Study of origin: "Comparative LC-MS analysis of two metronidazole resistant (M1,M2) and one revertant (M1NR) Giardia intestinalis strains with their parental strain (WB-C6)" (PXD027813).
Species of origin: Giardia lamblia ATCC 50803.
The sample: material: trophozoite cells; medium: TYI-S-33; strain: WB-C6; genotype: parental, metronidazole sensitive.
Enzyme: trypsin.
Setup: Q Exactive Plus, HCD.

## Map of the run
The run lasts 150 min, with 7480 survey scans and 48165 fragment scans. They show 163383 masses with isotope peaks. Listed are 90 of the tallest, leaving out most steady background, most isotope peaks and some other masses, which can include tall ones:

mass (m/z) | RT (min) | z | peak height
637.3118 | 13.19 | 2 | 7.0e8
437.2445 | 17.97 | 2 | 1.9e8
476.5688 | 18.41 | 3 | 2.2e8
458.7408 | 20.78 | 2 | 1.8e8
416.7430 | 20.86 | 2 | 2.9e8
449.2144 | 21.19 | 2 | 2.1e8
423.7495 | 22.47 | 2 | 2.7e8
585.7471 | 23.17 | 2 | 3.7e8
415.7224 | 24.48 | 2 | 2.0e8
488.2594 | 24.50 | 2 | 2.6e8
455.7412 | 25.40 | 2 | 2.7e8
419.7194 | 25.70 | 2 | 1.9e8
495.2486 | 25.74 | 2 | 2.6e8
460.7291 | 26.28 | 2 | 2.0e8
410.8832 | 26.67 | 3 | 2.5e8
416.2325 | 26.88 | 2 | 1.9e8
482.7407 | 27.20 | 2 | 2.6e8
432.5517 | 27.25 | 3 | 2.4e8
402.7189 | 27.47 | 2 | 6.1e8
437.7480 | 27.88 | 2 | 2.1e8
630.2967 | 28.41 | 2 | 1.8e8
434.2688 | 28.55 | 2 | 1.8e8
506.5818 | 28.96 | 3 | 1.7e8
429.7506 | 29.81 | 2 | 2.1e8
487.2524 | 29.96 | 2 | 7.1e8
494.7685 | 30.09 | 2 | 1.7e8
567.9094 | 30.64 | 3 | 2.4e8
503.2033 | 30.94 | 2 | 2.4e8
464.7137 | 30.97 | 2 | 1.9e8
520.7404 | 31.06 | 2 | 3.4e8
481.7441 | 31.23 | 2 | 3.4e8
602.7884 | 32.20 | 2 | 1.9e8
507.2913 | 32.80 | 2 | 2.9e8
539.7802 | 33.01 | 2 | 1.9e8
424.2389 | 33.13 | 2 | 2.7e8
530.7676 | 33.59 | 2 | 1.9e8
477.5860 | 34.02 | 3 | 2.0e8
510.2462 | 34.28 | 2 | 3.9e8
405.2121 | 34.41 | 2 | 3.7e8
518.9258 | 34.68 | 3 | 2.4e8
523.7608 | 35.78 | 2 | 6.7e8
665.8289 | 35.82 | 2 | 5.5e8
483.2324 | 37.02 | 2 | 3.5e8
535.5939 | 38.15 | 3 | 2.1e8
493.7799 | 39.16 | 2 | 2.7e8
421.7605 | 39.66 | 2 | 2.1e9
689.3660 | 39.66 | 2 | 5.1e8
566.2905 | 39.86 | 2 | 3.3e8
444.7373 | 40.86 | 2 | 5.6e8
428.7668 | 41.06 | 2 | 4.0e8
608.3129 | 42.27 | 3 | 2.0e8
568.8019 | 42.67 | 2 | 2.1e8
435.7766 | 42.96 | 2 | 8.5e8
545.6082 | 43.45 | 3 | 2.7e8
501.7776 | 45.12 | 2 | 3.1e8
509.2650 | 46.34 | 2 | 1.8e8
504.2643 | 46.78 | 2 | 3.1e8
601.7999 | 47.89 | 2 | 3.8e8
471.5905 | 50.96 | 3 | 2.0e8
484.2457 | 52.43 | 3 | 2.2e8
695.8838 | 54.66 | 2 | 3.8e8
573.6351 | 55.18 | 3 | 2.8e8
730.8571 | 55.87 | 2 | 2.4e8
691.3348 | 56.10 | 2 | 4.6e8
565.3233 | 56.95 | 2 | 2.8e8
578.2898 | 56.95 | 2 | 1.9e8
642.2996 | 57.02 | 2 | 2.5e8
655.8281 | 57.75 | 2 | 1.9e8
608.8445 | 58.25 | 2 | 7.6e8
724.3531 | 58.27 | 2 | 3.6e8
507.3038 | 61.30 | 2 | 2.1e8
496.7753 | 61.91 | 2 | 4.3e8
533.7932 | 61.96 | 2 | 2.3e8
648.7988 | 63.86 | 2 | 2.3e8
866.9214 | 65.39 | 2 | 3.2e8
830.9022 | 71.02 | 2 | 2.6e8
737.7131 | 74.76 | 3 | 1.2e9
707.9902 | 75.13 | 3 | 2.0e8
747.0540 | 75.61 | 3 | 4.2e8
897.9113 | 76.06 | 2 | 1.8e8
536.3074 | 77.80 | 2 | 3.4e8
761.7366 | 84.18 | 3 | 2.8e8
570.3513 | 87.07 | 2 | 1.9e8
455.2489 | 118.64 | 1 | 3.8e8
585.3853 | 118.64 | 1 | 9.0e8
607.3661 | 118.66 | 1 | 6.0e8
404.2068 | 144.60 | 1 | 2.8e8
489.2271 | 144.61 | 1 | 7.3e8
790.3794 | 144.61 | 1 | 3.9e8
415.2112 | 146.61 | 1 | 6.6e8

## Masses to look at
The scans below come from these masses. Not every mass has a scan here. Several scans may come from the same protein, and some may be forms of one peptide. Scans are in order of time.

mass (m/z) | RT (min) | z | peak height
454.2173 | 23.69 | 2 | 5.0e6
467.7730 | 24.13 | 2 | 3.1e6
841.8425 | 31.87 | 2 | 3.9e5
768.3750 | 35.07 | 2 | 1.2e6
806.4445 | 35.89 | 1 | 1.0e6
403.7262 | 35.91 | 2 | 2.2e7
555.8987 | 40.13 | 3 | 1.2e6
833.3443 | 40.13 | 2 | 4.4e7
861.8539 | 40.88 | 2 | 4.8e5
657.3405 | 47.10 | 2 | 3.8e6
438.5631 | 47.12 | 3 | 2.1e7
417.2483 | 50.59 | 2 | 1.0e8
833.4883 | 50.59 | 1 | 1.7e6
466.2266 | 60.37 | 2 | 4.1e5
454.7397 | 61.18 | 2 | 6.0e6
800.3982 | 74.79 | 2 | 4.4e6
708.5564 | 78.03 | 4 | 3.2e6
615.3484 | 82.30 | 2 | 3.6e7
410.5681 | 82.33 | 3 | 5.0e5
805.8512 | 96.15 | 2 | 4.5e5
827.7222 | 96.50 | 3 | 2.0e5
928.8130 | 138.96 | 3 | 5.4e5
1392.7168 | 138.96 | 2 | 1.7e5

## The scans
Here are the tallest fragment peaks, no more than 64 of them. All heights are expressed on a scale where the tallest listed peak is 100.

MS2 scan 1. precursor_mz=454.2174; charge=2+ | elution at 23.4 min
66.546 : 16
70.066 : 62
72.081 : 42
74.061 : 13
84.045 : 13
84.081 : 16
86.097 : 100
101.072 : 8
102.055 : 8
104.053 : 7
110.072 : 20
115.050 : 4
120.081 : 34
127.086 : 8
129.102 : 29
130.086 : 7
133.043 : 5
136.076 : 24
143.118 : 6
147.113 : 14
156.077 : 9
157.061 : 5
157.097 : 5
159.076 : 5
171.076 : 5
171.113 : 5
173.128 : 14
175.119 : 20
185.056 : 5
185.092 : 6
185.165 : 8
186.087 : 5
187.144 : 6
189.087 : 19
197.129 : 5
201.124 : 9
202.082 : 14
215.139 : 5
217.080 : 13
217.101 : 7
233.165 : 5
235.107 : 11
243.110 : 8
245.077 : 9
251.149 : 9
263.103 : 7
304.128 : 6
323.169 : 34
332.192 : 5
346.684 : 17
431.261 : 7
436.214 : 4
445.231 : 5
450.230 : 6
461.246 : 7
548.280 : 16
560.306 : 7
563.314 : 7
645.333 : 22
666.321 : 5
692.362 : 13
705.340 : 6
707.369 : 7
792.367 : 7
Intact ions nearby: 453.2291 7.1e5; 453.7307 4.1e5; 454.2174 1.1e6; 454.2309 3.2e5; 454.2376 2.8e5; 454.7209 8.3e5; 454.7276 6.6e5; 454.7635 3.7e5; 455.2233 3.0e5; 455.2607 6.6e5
Possible peptides:
#1 FDPSQTGR, moderate
From: Programmed cell death protein-like protein (GL50803_002933, A8BV53), if the peptide is right
Fragment ions: 70.066 = imm. P, 74.061 = imm. T, 84.045 = imm. Q-NH3, 101.072 = imm. Q, 120.081 = imm. F, 175.119 = y1+, 235.107 = a2+, 263.103 = b2+, 323.169 = y6++, 461.246 = y4+, 548.280 = y5+, 645.333 = y6+

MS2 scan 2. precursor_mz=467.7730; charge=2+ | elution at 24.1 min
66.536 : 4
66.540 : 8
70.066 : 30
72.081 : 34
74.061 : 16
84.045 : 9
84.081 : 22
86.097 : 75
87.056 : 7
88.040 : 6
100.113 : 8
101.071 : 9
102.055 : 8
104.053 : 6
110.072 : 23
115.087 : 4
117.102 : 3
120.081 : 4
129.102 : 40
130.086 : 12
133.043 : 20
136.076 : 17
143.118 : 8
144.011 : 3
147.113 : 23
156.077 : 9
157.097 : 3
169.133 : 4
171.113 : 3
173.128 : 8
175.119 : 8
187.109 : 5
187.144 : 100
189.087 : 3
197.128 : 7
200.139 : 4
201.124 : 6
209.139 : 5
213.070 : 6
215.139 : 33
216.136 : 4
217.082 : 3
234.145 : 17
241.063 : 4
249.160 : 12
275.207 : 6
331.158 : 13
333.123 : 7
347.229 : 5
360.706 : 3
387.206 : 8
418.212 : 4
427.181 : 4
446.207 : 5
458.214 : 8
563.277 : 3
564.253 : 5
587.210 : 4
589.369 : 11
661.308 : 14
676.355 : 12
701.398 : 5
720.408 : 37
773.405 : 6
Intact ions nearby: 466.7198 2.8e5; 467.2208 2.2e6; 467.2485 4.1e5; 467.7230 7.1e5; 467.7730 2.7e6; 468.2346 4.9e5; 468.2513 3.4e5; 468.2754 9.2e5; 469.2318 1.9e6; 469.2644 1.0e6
Possible peptides:
#1 TLMSNLKK, weak
From: Translationally controlled tumor protein-like protein (GL50803_006242, A8BBN6), if the peptide is right
Fragment ions: 74.061 = a1+, 84.081 = imm. K-NH3, 86.097 = imm. L/I, 87.056 = imm. N, 104.053 = imm. M, 129.102 = y1-H2O+, 130.086 = y1-NH3+, 147.113 = y1+, 187.144 = a2+, 197.128 = b2-H2O+, 215.139 = b2+, 275.207 = y2+, 333.123 = internal MSN, 360.706 = y6++, 446.207 = internal LMSN, 589.369 = y5+, 720.408 = y6+
Probable co-eluting peptide: C(+57.02)PDDVISK (2+, m/z 467.22): 234.145 = y2+, 347.229 = y3+, 587.210 = b5+, 676.355 = y6+, 773.405 = y7+

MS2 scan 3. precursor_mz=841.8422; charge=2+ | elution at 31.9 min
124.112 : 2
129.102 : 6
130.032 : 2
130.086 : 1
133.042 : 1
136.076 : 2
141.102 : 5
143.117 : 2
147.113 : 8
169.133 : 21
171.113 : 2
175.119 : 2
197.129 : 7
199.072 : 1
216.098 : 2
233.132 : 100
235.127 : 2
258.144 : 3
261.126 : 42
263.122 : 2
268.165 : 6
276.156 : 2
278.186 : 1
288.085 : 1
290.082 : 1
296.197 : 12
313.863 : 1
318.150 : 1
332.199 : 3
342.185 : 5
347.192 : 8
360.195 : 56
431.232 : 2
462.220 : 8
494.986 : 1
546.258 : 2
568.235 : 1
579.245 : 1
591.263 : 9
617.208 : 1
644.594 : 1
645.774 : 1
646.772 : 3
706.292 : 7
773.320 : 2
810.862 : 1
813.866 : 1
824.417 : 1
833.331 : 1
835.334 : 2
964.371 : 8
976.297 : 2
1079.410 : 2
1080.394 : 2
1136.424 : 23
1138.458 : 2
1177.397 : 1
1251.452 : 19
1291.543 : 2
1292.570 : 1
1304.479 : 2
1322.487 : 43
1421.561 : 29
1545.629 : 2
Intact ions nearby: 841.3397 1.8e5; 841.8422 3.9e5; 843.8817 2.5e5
Possible peptides:
#1 M(+15.99)IVADGDEEDEDAEK at M+1, very strong
From: Translationally controlled tumor protein-like protein (GL50803_006242, A8BBN6)
Fragment ions: 129.102 = y1-H2O+, 130.086 = y1-NH3+, 143.117 = internal VA-CO, 147.113 = y1+, 171.113 = internal VA, 197.129 = b2-CH4SO+, 233.132 = a2+, 258.144 = y2-H2O+, 261.126 = b2+, 276.156 = y2+, 288.085 = internal DGD, 296.197 = b3-CH4SO+, 332.199 = a3+, 342.185 = b3-H2O+, 347.192 = y3+, 360.195 = b3+, 431.232 = b4+, 462.220 = y4+, 546.258 = b5+, 591.263 = y5+, 706.292 = y6+, 835.334 = y7+, 964.371 = y8+, 1079.410 = y9+, 1136.424 = y10+, 1251.452 = y11+, 1304.479 = y12-H2O+, 1322.487 = y12+, 1421.561 = y13+

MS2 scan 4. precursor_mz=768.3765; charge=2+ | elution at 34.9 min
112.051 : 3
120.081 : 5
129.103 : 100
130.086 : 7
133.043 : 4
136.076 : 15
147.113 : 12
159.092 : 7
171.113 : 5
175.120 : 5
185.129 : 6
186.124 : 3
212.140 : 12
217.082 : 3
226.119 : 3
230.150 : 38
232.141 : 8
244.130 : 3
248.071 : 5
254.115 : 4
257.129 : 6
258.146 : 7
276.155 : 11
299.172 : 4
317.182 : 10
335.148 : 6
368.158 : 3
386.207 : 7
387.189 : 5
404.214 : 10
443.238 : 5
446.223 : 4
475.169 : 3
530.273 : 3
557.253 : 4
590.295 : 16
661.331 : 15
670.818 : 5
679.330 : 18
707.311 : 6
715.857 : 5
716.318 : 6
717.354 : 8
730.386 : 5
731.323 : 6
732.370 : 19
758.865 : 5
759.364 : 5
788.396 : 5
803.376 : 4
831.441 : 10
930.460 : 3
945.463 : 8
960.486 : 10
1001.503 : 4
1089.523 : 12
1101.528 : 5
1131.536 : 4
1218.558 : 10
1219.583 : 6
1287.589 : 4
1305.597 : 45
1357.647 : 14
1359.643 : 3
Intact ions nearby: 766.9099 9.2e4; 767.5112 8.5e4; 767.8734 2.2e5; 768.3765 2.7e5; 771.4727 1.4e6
Possible peptides:
#1 TKSEEEVAAWQEK at M+1, very strong
From: Translationally controlled tumor protein-like protein (GL50803_006242, A8BBN6)
Fragment ions: 129.103 = y1-H2O+, 130.086 = y1-NH3+, 147.113 = y1+, 159.092 = imm. W, 171.113 = internal VA, 212.140 = b2-H2O+, 217.082 = internal SE, 230.150 = b2+, 258.146 = y2-H2O+, 276.155 = y2+, 299.172 = b3-H2O+, 317.182 = b3+, 386.207 = y3-H2O+, 387.189 = y3-NH3+, 404.214 = y3+, 446.223 = b4+, 475.169 = internal SEEE, 557.253 = b5-H2O+, 590.295 = y4+, 661.331 = y5+, 717.354 = y12++, 732.370 = y6+, 758.865 = prec-H2O++, 759.364 = prec-NH3++, 803.376 = b7+, 831.441 = y7+, 945.463 = b9+, 960.486 = y8+, 1089.523 = y9+, 1131.536 = b10+, 1218.558 = y10+, 1287.589 = y11-H2O+, 1305.597 = y11+

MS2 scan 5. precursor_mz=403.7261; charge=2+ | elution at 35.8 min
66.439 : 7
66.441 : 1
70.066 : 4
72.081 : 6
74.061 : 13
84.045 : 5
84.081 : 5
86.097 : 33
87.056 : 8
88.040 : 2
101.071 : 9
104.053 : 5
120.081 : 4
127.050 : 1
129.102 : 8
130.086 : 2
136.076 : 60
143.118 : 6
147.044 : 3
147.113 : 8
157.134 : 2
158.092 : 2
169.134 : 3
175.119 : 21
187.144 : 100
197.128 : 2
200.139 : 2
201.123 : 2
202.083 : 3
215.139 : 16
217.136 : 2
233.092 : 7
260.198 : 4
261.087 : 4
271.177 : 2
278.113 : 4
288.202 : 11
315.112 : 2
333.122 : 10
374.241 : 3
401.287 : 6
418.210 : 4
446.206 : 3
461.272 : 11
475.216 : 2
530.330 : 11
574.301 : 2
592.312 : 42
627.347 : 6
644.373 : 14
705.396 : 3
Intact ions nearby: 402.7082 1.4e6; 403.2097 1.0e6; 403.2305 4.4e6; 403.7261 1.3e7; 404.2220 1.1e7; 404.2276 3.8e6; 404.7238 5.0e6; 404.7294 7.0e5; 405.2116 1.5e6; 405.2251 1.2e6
Possible peptides:
#1 TLMSNLK, very strong
From: Translationally controlled tumor protein-like protein (GL50803_006242, A8BBN6)
Fragment ions: 74.061 = a1+, 84.081 = imm. K-NH3, 86.097 = imm. L/I, 87.056 = imm. N, 104.053 = imm. M, 129.102 = y1-H2O+, 130.086 = y1-NH3+, 147.113 = y1+, 187.144 = a2+, 197.128 = b2-H2O+, 202.083 = internal SN, 215.139 = b2+, 260.198 = y2+, 315.112 = internal MSN-H2O, 333.122 = internal MSN, 374.241 = y3+, 446.206 = internal LMSN, 461.272 = y4+, 574.301 = y5-H2O+, 592.312 = y5+, 705.396 = y6+

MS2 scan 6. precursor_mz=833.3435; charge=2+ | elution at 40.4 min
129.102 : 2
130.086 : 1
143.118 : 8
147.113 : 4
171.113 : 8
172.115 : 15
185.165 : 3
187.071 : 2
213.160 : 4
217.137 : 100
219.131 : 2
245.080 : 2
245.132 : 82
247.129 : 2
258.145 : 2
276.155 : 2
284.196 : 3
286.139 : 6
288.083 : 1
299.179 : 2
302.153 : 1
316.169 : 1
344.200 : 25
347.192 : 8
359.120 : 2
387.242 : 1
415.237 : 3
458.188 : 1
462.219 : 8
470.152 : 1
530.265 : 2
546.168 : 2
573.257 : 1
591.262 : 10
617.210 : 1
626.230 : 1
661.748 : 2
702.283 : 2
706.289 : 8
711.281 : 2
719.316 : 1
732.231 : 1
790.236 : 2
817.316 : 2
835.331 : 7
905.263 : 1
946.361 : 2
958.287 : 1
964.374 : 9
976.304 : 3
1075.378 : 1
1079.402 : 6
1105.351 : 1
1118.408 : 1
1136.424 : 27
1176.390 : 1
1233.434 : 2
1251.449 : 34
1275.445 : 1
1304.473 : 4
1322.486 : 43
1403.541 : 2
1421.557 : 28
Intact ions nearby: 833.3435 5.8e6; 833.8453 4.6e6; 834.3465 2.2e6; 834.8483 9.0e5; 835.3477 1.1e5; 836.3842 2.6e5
Possible peptides:
#1 MIVADGDEEDEDAEK, very strong
From: Translationally controlled tumor protein-like protein (GL50803_006242, A8BBN6)
Fragment ions: 129.102 = y1-H2O+, 130.086 = y1-NH3+, 143.118 = internal VA-CO, 147.113 = y1+, 171.113 = internal VA, 185.165 = internal IV-CO, 187.071 = internal AD, 213.160 = internal IV, 217.137 = a2+, 245.132 = b2+, 258.145 = y2-H2O+, 276.155 = y2+, 284.196 = internal IVA, 286.139 = internal VAD, 288.083 = internal DGD, 344.200 = b3+, 347.192 = y3+, 359.120 = internal ADGD, 387.242 = a4+, 415.237 = b4+, 462.219 = y4+, 530.265 = b5+, 573.257 = y5-H2O+, 591.262 = y5+, 626.230 = y11++, 661.748 = y12++, 706.289 = y6+, 711.281 = y13++, 817.316 = y7-H2O+, 835.331 = y7+, 946.361 = y8-H2O+, 964.374 = y8+, 1079.402 = y9+, 1118.408 = y10-H2O+, 1136.424 = y10+, 1233.434 = y11-H2O+, 1251.449 = y11+, 1304.473 = y12-H2O+, 1322.486 = y12+, 1403.541 = y13-H2O+, 1421.557 = y13+

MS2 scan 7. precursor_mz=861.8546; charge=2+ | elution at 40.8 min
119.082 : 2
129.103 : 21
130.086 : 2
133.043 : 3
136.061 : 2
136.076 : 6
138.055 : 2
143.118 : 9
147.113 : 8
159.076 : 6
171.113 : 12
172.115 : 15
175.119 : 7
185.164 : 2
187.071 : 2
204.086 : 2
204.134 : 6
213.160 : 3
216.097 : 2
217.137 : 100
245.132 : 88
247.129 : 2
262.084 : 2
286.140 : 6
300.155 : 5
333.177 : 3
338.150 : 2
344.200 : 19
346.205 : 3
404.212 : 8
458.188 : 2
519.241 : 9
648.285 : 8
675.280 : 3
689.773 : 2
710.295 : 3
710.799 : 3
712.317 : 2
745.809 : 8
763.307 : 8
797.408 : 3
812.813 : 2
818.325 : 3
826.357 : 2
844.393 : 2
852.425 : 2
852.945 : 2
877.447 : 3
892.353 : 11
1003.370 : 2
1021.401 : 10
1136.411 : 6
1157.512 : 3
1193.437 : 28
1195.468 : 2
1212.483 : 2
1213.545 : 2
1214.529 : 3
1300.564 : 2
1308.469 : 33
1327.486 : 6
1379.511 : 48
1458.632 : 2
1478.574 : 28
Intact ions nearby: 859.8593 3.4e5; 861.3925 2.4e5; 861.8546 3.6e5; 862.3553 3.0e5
Against scan 6, this peptide measures about 57.02 Da heavier. The peaks in common include scan 6's b2+, b3+ and y1+. Shifted by that mass: that scan's y2+ to 333.177, y3+ to 404.212, y4+ to 519.241, y5+ to 648.285, y6+ to 763.307.
Possible peptides:
#1 MIVADGDEEDEDAE(+57.02)K, moderate
From: Translationally controlled tumor protein-like protein (GL50803_006242, A8BBN6), if the peptide is right
Fragment ions: 129.103 = y1-H2O+, 130.086 = y1-NH3+, 143.118 = internal VA-CO, 147.113 = y1+, 159.076 = internal AD-CO, 171.113 = internal VA, 185.164 = internal IV-CO, 187.071 = internal AD, 213.160 = internal IV, 217.137 = a2+, 245.132 = b2+, 286.140 = internal VAD, 333.177 = y2+, 344.200 = b3+, 404.212 = y3+, 519.241 = y4+, 648.285 = y5+, 763.307 = y6+, 892.353 = y7+, 1003.370 = y8-H2O+, 1021.401 = y8+, 1136.411 = y9+, 1193.437 = y10+, 1308.469 = y11+, 1379.511 = y12+, 1478.574 = y13+

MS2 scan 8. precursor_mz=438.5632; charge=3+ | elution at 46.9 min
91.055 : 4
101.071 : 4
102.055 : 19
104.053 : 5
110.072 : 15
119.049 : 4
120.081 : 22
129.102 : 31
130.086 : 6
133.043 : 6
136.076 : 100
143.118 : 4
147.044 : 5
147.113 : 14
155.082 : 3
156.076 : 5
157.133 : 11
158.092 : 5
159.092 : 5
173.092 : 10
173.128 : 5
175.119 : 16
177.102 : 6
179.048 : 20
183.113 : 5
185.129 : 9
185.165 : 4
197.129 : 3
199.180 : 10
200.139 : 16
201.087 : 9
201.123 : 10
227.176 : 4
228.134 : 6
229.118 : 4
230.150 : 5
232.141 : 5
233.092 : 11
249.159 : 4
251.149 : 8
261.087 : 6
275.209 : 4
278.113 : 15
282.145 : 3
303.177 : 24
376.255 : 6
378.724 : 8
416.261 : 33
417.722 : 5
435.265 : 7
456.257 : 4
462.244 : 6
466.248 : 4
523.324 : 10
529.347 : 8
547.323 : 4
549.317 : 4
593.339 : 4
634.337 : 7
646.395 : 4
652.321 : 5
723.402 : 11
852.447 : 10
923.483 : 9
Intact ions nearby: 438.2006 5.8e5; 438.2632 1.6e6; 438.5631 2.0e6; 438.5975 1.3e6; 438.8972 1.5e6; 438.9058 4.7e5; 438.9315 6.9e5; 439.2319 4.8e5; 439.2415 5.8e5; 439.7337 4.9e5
Possible peptides:
#1 YNLAEAEFTKK, very strong
From: Translationally controlled tumor protein-like protein (GL50803_006242, A8BBN6)
Fragment ions: 102.055 = imm. E, 120.081 = imm. F, 129.102 = y1-H2O+, 130.086 = y1-NH3+, 136.076 = imm. Y, 147.113 = y1+, 261.087 = b2-NH3+, 275.209 = y2+, 278.113 = b2+, 376.255 = y3+, 417.722 = y7-H2O++, 462.244 = y8++, 523.324 = y4+, 723.402 = y6+, 852.447 = y7+, 923.483 = y8+

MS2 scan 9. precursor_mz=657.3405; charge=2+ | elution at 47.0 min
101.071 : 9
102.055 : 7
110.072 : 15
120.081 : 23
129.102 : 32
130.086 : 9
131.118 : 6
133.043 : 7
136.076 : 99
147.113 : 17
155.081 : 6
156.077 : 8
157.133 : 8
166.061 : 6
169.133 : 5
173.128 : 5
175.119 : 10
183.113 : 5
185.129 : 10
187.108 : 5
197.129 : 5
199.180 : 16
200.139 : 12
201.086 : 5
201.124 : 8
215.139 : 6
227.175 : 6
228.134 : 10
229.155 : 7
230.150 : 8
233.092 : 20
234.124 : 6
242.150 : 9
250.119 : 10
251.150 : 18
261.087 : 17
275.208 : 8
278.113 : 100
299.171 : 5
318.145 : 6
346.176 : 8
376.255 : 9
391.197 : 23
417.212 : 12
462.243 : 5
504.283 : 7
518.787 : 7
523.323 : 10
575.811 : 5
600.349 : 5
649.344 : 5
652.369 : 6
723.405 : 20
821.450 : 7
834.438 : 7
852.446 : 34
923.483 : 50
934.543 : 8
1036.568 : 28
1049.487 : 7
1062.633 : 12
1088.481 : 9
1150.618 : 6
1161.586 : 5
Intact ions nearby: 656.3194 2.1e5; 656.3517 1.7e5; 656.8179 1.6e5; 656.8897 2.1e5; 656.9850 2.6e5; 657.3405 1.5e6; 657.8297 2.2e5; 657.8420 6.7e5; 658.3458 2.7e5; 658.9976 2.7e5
Same neutral mass as scan 8, at another charge and at about the same time. The peaks in common include scan 8's b2+, y1+, y2+, y3+, y4+, y6+, y7+ and y8+.
Possible peptides:
#1 YNLAEAEFTKK, very strong
From: Translationally controlled tumor protein-like protein (GL50803_006242, A8BBN6)
Fragment ions: 102.055 = imm. E, 120.081 = imm. F, 129.102 = y1-H2O+, 130.086 = y1-NH3+, 136.076 = imm. Y, 147.113 = y1+, 157.133 = internal LA-CO, 185.129 = internal LA, 200.139 = internal NL-CO, 201.086 = internal AE, 228.134 = internal NL, 230.150 = internal TK, 250.119 = a2+, 261.087 = b2-NH3+, 275.208 = y2+, 278.113 = b2+, 299.171 = internal NLA, 376.255 = y3+, 391.197 = b3+, 518.787 = y9++, 523.323 = y4+, 575.811 = y10++, 652.369 = y5+, 723.405 = y6+, 834.438 = y7-H2O+, 852.446 = y7+, 923.483 = y8+, 1036.568 = y9+, 1150.618 = y10+

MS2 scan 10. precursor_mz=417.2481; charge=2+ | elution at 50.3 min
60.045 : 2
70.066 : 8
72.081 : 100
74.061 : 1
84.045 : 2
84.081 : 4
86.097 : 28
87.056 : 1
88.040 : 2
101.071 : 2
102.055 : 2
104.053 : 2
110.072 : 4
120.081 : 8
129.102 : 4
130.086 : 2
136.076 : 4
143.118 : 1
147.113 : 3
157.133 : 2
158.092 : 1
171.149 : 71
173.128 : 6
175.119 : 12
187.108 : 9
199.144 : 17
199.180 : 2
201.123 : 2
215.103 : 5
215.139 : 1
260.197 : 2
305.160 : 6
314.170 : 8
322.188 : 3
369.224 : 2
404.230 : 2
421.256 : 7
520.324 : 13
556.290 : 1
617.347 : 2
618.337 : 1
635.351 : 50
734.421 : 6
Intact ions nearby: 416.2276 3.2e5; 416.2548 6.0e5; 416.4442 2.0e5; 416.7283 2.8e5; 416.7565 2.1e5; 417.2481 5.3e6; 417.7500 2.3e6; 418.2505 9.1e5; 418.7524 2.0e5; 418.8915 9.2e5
Possible peptides:
#1 VVDVVFR, very strong
From: Translationally controlled tumor protein-like protein (GL50803_006242, A8BBN6)
Fragment ions: 72.081 = imm. V, 88.040 = imm. D, 120.081 = imm. F, 158.092 = y1-NH3+, 171.149 = a2+, 175.119 = y1+, 187.108 = internal VD-CO, 199.144 = b2+, 215.103 = internal VD, 305.160 = y2-NH3+, 314.170 = b3+, 322.188 = y2+, 404.230 = y3-NH3+, 421.256 = y3+, 520.324 = y4+, 617.347 = y5-H2O+, 635.351 = y5+, 734.421 = y6+

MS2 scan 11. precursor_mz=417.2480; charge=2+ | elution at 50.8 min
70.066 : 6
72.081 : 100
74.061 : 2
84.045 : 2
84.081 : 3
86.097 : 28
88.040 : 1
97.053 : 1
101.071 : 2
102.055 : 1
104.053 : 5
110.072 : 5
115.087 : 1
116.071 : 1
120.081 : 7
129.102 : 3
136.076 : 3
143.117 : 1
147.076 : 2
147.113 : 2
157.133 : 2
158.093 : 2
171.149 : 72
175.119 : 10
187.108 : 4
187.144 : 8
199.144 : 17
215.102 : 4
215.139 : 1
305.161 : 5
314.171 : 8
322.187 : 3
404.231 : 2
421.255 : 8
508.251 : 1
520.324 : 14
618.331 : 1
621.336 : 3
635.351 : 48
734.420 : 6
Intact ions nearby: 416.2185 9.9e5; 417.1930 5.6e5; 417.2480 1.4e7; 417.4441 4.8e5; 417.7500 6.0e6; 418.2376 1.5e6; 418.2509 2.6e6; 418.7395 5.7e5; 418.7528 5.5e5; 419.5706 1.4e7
The same precursor as scan 10. Shared peaks include that scan's b2+, b3+, y1+, y2+, y3+, y4+, y5+ and y6+.
Possible peptides:
#1 VVDVVFR, very strong
From: Translationally controlled tumor protein-like protein (GL50803_006242, A8BBN6)
Fragment ions: 72.081 = imm. V, 88.040 = imm. D, 120.081 = imm. F, 158.093 = y1-NH3+, 171.149 = a2+, 175.119 = y1+, 187.108 = internal VD-CO, 199.144 = b2+, 215.102 = internal VD, 305.161 = y2-NH3+, 314.171 = b3+, 322.187 = y2+, 404.231 = y3-NH3+, 421.255 = y3+, 520.324 = y4+, 618.331 = y5-NH3+, 635.351 = y5+, 734.420 = y6+

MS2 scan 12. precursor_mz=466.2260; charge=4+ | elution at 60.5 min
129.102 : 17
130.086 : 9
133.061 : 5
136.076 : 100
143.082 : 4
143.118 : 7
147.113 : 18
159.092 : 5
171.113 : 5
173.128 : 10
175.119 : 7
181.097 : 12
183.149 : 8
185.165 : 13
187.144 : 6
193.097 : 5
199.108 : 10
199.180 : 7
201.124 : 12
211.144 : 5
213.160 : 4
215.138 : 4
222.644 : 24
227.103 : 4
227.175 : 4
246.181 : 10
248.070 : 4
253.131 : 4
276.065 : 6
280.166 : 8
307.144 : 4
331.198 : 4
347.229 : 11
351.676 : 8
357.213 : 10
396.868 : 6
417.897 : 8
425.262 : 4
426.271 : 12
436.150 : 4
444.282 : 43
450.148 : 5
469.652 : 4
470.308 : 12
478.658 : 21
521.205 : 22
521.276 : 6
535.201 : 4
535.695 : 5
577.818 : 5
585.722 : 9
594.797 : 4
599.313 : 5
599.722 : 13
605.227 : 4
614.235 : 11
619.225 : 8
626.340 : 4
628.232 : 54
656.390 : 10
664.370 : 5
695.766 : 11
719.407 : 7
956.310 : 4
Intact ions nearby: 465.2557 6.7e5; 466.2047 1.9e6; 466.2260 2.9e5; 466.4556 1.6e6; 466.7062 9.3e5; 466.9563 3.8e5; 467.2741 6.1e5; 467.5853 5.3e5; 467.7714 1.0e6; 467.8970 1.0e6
Possible peptides: no reliable match

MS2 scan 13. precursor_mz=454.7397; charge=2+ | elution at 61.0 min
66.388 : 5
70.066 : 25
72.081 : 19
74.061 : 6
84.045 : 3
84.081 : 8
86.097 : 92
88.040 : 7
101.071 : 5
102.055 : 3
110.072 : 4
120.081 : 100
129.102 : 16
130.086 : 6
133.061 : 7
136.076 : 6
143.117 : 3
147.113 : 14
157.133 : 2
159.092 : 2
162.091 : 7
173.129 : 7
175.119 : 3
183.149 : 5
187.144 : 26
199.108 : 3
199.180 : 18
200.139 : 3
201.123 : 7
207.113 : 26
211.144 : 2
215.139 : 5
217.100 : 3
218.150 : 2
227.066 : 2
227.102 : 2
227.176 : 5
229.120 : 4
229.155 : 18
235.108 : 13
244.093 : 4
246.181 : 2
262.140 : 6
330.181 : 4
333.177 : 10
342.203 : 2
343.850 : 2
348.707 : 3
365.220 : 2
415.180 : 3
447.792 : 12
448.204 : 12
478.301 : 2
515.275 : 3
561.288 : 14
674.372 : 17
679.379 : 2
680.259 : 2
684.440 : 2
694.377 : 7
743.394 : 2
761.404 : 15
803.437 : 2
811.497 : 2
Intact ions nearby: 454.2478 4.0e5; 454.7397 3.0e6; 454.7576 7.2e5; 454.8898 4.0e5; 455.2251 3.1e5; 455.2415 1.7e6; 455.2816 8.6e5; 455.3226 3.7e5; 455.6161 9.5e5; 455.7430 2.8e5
Possible peptides:
#1 FSLLDADK, very strong
From: Programmed cell death protein-like protein (GL50803_002933, A8BV53)
Fragment ions: 84.081 = imm. K-NH3, 86.097 = imm. L/I, 88.040 = imm. D, 120.081 = imm. F, 129.102 = y1-H2O+, 130.086 = y1-NH3+, 147.113 = y1+, 173.129 = internal SL-CO, 199.180 = internal LL-CO, 201.123 = internal SL, 207.113 = a2+, 217.100 = b2-H2O+, 227.176 = internal LL, 229.120 = internal LD, 235.108 = b2+, 262.140 = y2+, 330.181 = b3-H2O+, 333.177 = y3+, 342.203 = internal LLD, 415.180 = internal LDAD, 448.204 = y4+, 561.288 = y5+, 674.372 = y6+, 743.394 = y7-H2O+, 761.404 = y7+

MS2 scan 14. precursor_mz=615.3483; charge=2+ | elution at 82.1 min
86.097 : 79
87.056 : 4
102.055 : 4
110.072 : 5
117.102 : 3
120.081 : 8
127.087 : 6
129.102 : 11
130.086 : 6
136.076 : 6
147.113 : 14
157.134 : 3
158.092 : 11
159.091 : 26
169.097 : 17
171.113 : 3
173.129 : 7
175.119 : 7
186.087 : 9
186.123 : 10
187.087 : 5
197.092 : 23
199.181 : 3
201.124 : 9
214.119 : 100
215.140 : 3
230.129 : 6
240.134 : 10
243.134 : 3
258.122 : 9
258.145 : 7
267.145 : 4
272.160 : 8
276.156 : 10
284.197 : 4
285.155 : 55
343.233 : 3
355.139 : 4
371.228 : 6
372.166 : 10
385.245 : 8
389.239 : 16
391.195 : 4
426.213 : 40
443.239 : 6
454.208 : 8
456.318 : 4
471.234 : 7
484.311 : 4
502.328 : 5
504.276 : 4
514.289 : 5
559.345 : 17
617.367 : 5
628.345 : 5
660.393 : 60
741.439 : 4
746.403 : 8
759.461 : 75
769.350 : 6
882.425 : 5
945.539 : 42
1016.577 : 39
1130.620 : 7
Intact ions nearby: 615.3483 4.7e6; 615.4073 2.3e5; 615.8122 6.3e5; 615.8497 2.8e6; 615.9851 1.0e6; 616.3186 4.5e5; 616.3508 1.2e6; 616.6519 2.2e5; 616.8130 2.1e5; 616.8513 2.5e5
Possible peptides:
#1 VNAWVTGLLEK, very strong
From: Translationally controlled tumor protein-like protein (GL50803_006242, A8BBN6)
Fragment ions: 86.097 = imm. L/I, 87.056 = imm. N, 102.055 = imm. E, 129.102 = y1-H2O+, 130.086 = y1-NH3+, 147.113 = y1+, 158.092 = internal NA-CO, 159.091 = imm. W, 171.113 = internal GL, 173.129 = internal VT-CO, 186.087 = internal NA, 186.123 = a2+, 197.092 = b2-NH3+, 201.124 = internal VT, 214.119 = b2+, 215.140 = internal LE-CO, 230.129 = internal AW-CO, 243.134 = internal LE, 258.122 = internal AW, 258.145 = y2-H2O+, 267.145 = b3-H2O+, 272.160 = internal TGL, 276.156 = y2+, 284.197 = internal GLL, 285.155 = b3+, 371.228 = y3-H2O+, 372.166 = internal NAW, 385.245 = internal TGLL, 389.239 = y3+, 443.239 = a4+, 454.208 = b4-NH3+, 471.234 = b4+, 484.311 = y4-H2O+, 502.328 = y4+, 559.345 = y5+, 660.393 = y6+, 759.461 = y7+, 945.539 = y8+, 1016.577 = y9+, 1130.620 = y10+

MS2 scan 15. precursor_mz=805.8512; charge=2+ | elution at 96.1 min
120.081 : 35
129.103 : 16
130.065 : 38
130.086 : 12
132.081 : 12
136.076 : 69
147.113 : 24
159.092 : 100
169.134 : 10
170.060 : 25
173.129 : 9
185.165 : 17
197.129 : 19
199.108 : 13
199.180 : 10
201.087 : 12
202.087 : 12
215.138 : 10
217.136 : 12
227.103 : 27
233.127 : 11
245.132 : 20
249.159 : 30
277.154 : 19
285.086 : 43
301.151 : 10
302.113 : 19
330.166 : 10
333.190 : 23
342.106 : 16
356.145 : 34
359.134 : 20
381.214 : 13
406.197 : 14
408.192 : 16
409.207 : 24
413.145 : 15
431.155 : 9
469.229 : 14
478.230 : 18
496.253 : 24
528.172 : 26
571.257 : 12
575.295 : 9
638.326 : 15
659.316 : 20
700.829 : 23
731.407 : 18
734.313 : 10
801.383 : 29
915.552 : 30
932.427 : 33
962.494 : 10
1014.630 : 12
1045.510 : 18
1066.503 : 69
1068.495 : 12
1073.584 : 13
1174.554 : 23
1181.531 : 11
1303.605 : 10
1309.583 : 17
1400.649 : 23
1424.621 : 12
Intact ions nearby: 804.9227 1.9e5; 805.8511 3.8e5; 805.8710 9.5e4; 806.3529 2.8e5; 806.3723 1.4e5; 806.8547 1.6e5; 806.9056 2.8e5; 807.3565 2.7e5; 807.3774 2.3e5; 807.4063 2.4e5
Possible peptides:
#1 WDGADPYFYYWK, very strong
From: Translationally controlled tumor protein-like protein (GL50803_006242, A8BBN6)
Fragment ions: 120.081 = imm. F, 129.103 = y1-H2O+, 130.086 = y1-NH3+, 136.076 = imm. Y, 147.113 = y1+, 159.092 = imm. W, 302.113 = b2+, 333.190 = y2+, 359.134 = b3+, 408.192 = internal PYF, 496.253 = y3+, 571.257 = internal PYFY, 659.316 = y4+, 734.313 = internal PYFYY, 1066.503 = y7+, 1181.531 = y8+, 1309.583 = y10+, 1424.621 = y11+

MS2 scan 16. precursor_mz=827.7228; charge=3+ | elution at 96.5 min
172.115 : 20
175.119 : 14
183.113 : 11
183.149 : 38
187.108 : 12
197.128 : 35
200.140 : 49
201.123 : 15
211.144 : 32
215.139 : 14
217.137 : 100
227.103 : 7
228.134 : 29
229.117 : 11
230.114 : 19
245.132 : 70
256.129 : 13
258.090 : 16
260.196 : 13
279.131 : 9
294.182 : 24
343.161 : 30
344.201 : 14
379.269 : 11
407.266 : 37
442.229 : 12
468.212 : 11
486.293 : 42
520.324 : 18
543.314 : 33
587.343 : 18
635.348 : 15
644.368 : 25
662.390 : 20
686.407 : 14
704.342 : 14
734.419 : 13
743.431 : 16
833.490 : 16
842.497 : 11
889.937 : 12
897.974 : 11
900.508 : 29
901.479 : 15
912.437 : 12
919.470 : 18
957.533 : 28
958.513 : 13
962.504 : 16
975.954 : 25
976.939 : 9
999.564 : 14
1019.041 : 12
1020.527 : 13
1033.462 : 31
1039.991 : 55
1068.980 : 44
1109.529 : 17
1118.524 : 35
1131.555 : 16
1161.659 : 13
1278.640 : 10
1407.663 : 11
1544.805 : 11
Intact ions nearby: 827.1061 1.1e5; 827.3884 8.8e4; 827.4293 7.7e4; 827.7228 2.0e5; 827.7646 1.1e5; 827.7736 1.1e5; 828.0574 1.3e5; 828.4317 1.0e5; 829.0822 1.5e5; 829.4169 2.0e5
Possible peptides:
#1 MIVADGDEEDEDAEKVVDVVFR at M+1, very strong
From: Translationally controlled tumor protein-like protein (GL50803_006242, A8BBN6)
Fragment ions: 175.119 = y1+, 217.137 = a2+, 245.132 = b2+, 343.161 = internal VADG, 344.201 = b3+, 520.324 = y4+, 635.348 = y5+, 734.419 = y6+, 833.490 = y7+, 889.937 = y15++, 975.954 = y17++, 1033.462 = y18++, 1068.980 = y19++, 1118.524 = y20++, 1161.659 = y10+

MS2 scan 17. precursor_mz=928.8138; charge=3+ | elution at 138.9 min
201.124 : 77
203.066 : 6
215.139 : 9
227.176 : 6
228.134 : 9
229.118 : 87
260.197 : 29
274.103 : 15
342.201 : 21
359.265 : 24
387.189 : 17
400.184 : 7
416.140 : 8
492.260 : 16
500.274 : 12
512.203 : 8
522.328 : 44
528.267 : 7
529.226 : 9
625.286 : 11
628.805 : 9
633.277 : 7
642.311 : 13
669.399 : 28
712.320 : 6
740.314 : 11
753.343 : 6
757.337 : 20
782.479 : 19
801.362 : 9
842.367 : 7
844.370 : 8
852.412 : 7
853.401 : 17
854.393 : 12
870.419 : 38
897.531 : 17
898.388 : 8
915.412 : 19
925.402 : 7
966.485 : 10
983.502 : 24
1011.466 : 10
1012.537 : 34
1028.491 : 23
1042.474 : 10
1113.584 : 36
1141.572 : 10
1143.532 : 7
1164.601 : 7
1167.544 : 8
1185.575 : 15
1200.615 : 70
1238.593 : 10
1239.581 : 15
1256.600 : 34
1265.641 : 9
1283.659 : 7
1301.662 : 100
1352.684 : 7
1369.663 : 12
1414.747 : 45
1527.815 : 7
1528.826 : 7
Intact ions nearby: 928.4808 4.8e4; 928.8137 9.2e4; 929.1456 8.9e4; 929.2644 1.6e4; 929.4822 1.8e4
Possible peptides:
#1 DIINGDELLSDAIITSTDDLFYVIK at M+1, very strong
From: Translationally controlled tumor protein-like protein (GL50803_006242, A8BBN6)
Fragment ions: 201.124 = a2+, 203.066 = internal SD, 215.139 = internal IT, 227.176 = internal II, 228.134 = internal IN, 229.118 = b2+, 260.197 = y2+, 274.103 = internal SDA, 342.201 = b3+, 359.265 = y3+, 387.189 = internal LSDA, 400.184 = internal INGD, 416.140 = internal NGDE, 522.328 = y4+, 669.399 = y5+, 740.314 = b7-NH3+, 757.337 = b7+, 782.479 = y6+, 852.412 = b8-H2O+, 853.401 = b8-NH3+, 870.419 = b8+, 966.485 = b9-NH3+, 983.502 = b9+, 1012.537 = y8+, 1113.584 = y9+, 1164.601 = y21++, 1167.544 = b11-H2O+, 1200.615 = y10+, 1238.593 = b12-H2O+, 1239.581 = b12-NH3+, 1256.600 = b12+, 1283.659 = y11-H2O+, 1301.662 = y11+, 1414.747 = y12+

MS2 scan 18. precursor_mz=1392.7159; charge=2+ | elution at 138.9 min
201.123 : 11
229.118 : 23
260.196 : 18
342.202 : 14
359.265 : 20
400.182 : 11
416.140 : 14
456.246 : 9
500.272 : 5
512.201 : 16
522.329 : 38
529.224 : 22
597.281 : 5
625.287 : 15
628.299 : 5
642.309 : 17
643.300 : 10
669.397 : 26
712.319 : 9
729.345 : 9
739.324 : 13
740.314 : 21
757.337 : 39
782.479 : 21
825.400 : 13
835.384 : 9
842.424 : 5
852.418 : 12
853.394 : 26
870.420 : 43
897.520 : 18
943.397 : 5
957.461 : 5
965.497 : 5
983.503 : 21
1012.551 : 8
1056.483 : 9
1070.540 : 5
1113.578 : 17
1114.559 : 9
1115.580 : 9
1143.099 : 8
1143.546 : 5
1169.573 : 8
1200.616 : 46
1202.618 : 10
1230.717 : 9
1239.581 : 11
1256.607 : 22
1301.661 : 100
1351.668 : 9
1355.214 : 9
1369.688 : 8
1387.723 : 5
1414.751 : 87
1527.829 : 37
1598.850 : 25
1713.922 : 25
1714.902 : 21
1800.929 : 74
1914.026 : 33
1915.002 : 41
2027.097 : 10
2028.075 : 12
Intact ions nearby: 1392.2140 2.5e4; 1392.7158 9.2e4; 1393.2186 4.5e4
Possible peptides:
#1 DIINGDELLSDAIITSTDDLFYVIK at M+1, very strong
From: Translationally controlled tumor protein-like protein (GL50803_006242, A8BBN6)
Fragment ions: 201.123 = a2+, 229.118 = b2+, 260.196 = y2+, 342.202 = b3+, 359.265 = y3+, 400.182 = internal INGD, 416.140 = internal NGDE, 456.246 = b4+, 522.329 = y4+, 628.299 = b6+, 669.397 = y5+, 729.345 = a7+, 739.324 = b7-H2O+, 740.314 = b7-NH3+, 757.337 = b7+, 782.479 = y6+, 842.424 = a8+, 852.418 = b8-H2O+, 853.394 = b8-NH3+, 870.420 = b8+, 897.520 = y7+, 965.497 = b9-H2O+, 983.503 = b9+, 1070.540 = b10+, 1113.578 = y9+, 1200.616 = y10+, 1239.581 = b12-NH3+, 1256.607 = b12+, 1301.661 = y11+, 1351.668 = b13-H2O+, 1369.688 = b13+, 1414.751 = y12+, 1527.829 = y13+, 1598.850 = y14+, 1800.929 = y16+, 1914.026 = y17+, 2027.097 = y18+

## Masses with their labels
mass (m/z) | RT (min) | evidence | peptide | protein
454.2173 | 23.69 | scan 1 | FDPSQTGR (uncertain) | Programmed cell death protein-like protein (A8BV53), if the peptide is right
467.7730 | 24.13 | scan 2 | TLMSNLKK (only a guess) | Translationally controlled tumor protein-like protein (A8BBN6), if the peptide is right
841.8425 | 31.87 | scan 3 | M(+15.99)IVADGDEEDEDAEK at M+1 | Translationally controlled tumor protein-like protein (A8BBN6)
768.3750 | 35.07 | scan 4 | TKSEEEVAAWQEK at M+1 | Translationally controlled tumor protein-like protein (A8BBN6)
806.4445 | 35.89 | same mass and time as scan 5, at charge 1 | TLMSNLK | Translationally controlled tumor protein-like protein (A8BBN6)
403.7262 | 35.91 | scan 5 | TLMSNLK | Translationally controlled tumor protein-like protein (A8BBN6)
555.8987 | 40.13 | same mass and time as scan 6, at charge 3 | MIVADGDEEDEDAEK | Translationally controlled tumor protein-like protein (A8BBN6)
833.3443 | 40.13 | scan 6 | MIVADGDEEDEDAEK | Translationally controlled tumor protein-like protein (A8BBN6)
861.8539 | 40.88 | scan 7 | MIVADGDEEDEDAE(+57.02)K (uncertain) | Translationally controlled tumor protein-like protein (A8BBN6), if the peptide is right
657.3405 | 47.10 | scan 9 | YNLAEAEFTKK | Translationally controlled tumor protein-like protein (A8BBN6)
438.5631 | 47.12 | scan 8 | YNLAEAEFTKK | Translationally controlled tumor protein-like protein (A8BBN6)
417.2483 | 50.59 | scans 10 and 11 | VVDVVFR | Translationally controlled tumor protein-like protein (A8BBN6)
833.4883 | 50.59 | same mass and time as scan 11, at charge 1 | VVDVVFR | Translationally controlled tumor protein-like protein (A8BBN6)
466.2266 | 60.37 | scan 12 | no label | -
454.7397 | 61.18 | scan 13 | FSLLDADK | Programmed cell death protein-like protein (A8BV53)
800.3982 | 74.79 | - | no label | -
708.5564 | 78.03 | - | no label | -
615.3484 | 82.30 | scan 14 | VNAWVTGLLEK | Translationally controlled tumor protein-like protein (A8BBN6)
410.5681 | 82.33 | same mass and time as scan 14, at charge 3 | VNAWVTGLLEK | Translationally controlled tumor protein-like protein (A8BBN6)
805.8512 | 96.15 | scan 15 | WDGADPYFYYWK | Translationally controlled tumor protein-like protein (A8BBN6)
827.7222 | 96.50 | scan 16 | MIVADGDEEDEDAEKVVDVVFR at M+1 | Translationally controlled tumor protein-like protein (A8BBN6)
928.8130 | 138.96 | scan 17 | DIINGDELLSDAIITSTDDLFYVIK at M+1 | Translationally controlled tumor protein-like protein (A8BBN6)
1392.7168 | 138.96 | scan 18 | DIINGDELLSDAIITSTDDLFYVIK at M+1 | Translationally controlled tumor protein-like protein (A8BBN6)

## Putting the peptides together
- Scans 3, 4, 5, 6, 8, 9, 10, 11, 14, 15, 16, 17 and 18: 9 peptides of Translationally controlled tumor protein-like protein (GL50803_006242, A8BBN6). These scans cover residues 6-30, 33-72, 85-108 and 132-143 of its 151 residues. Scans 2 and 7 may belong here too.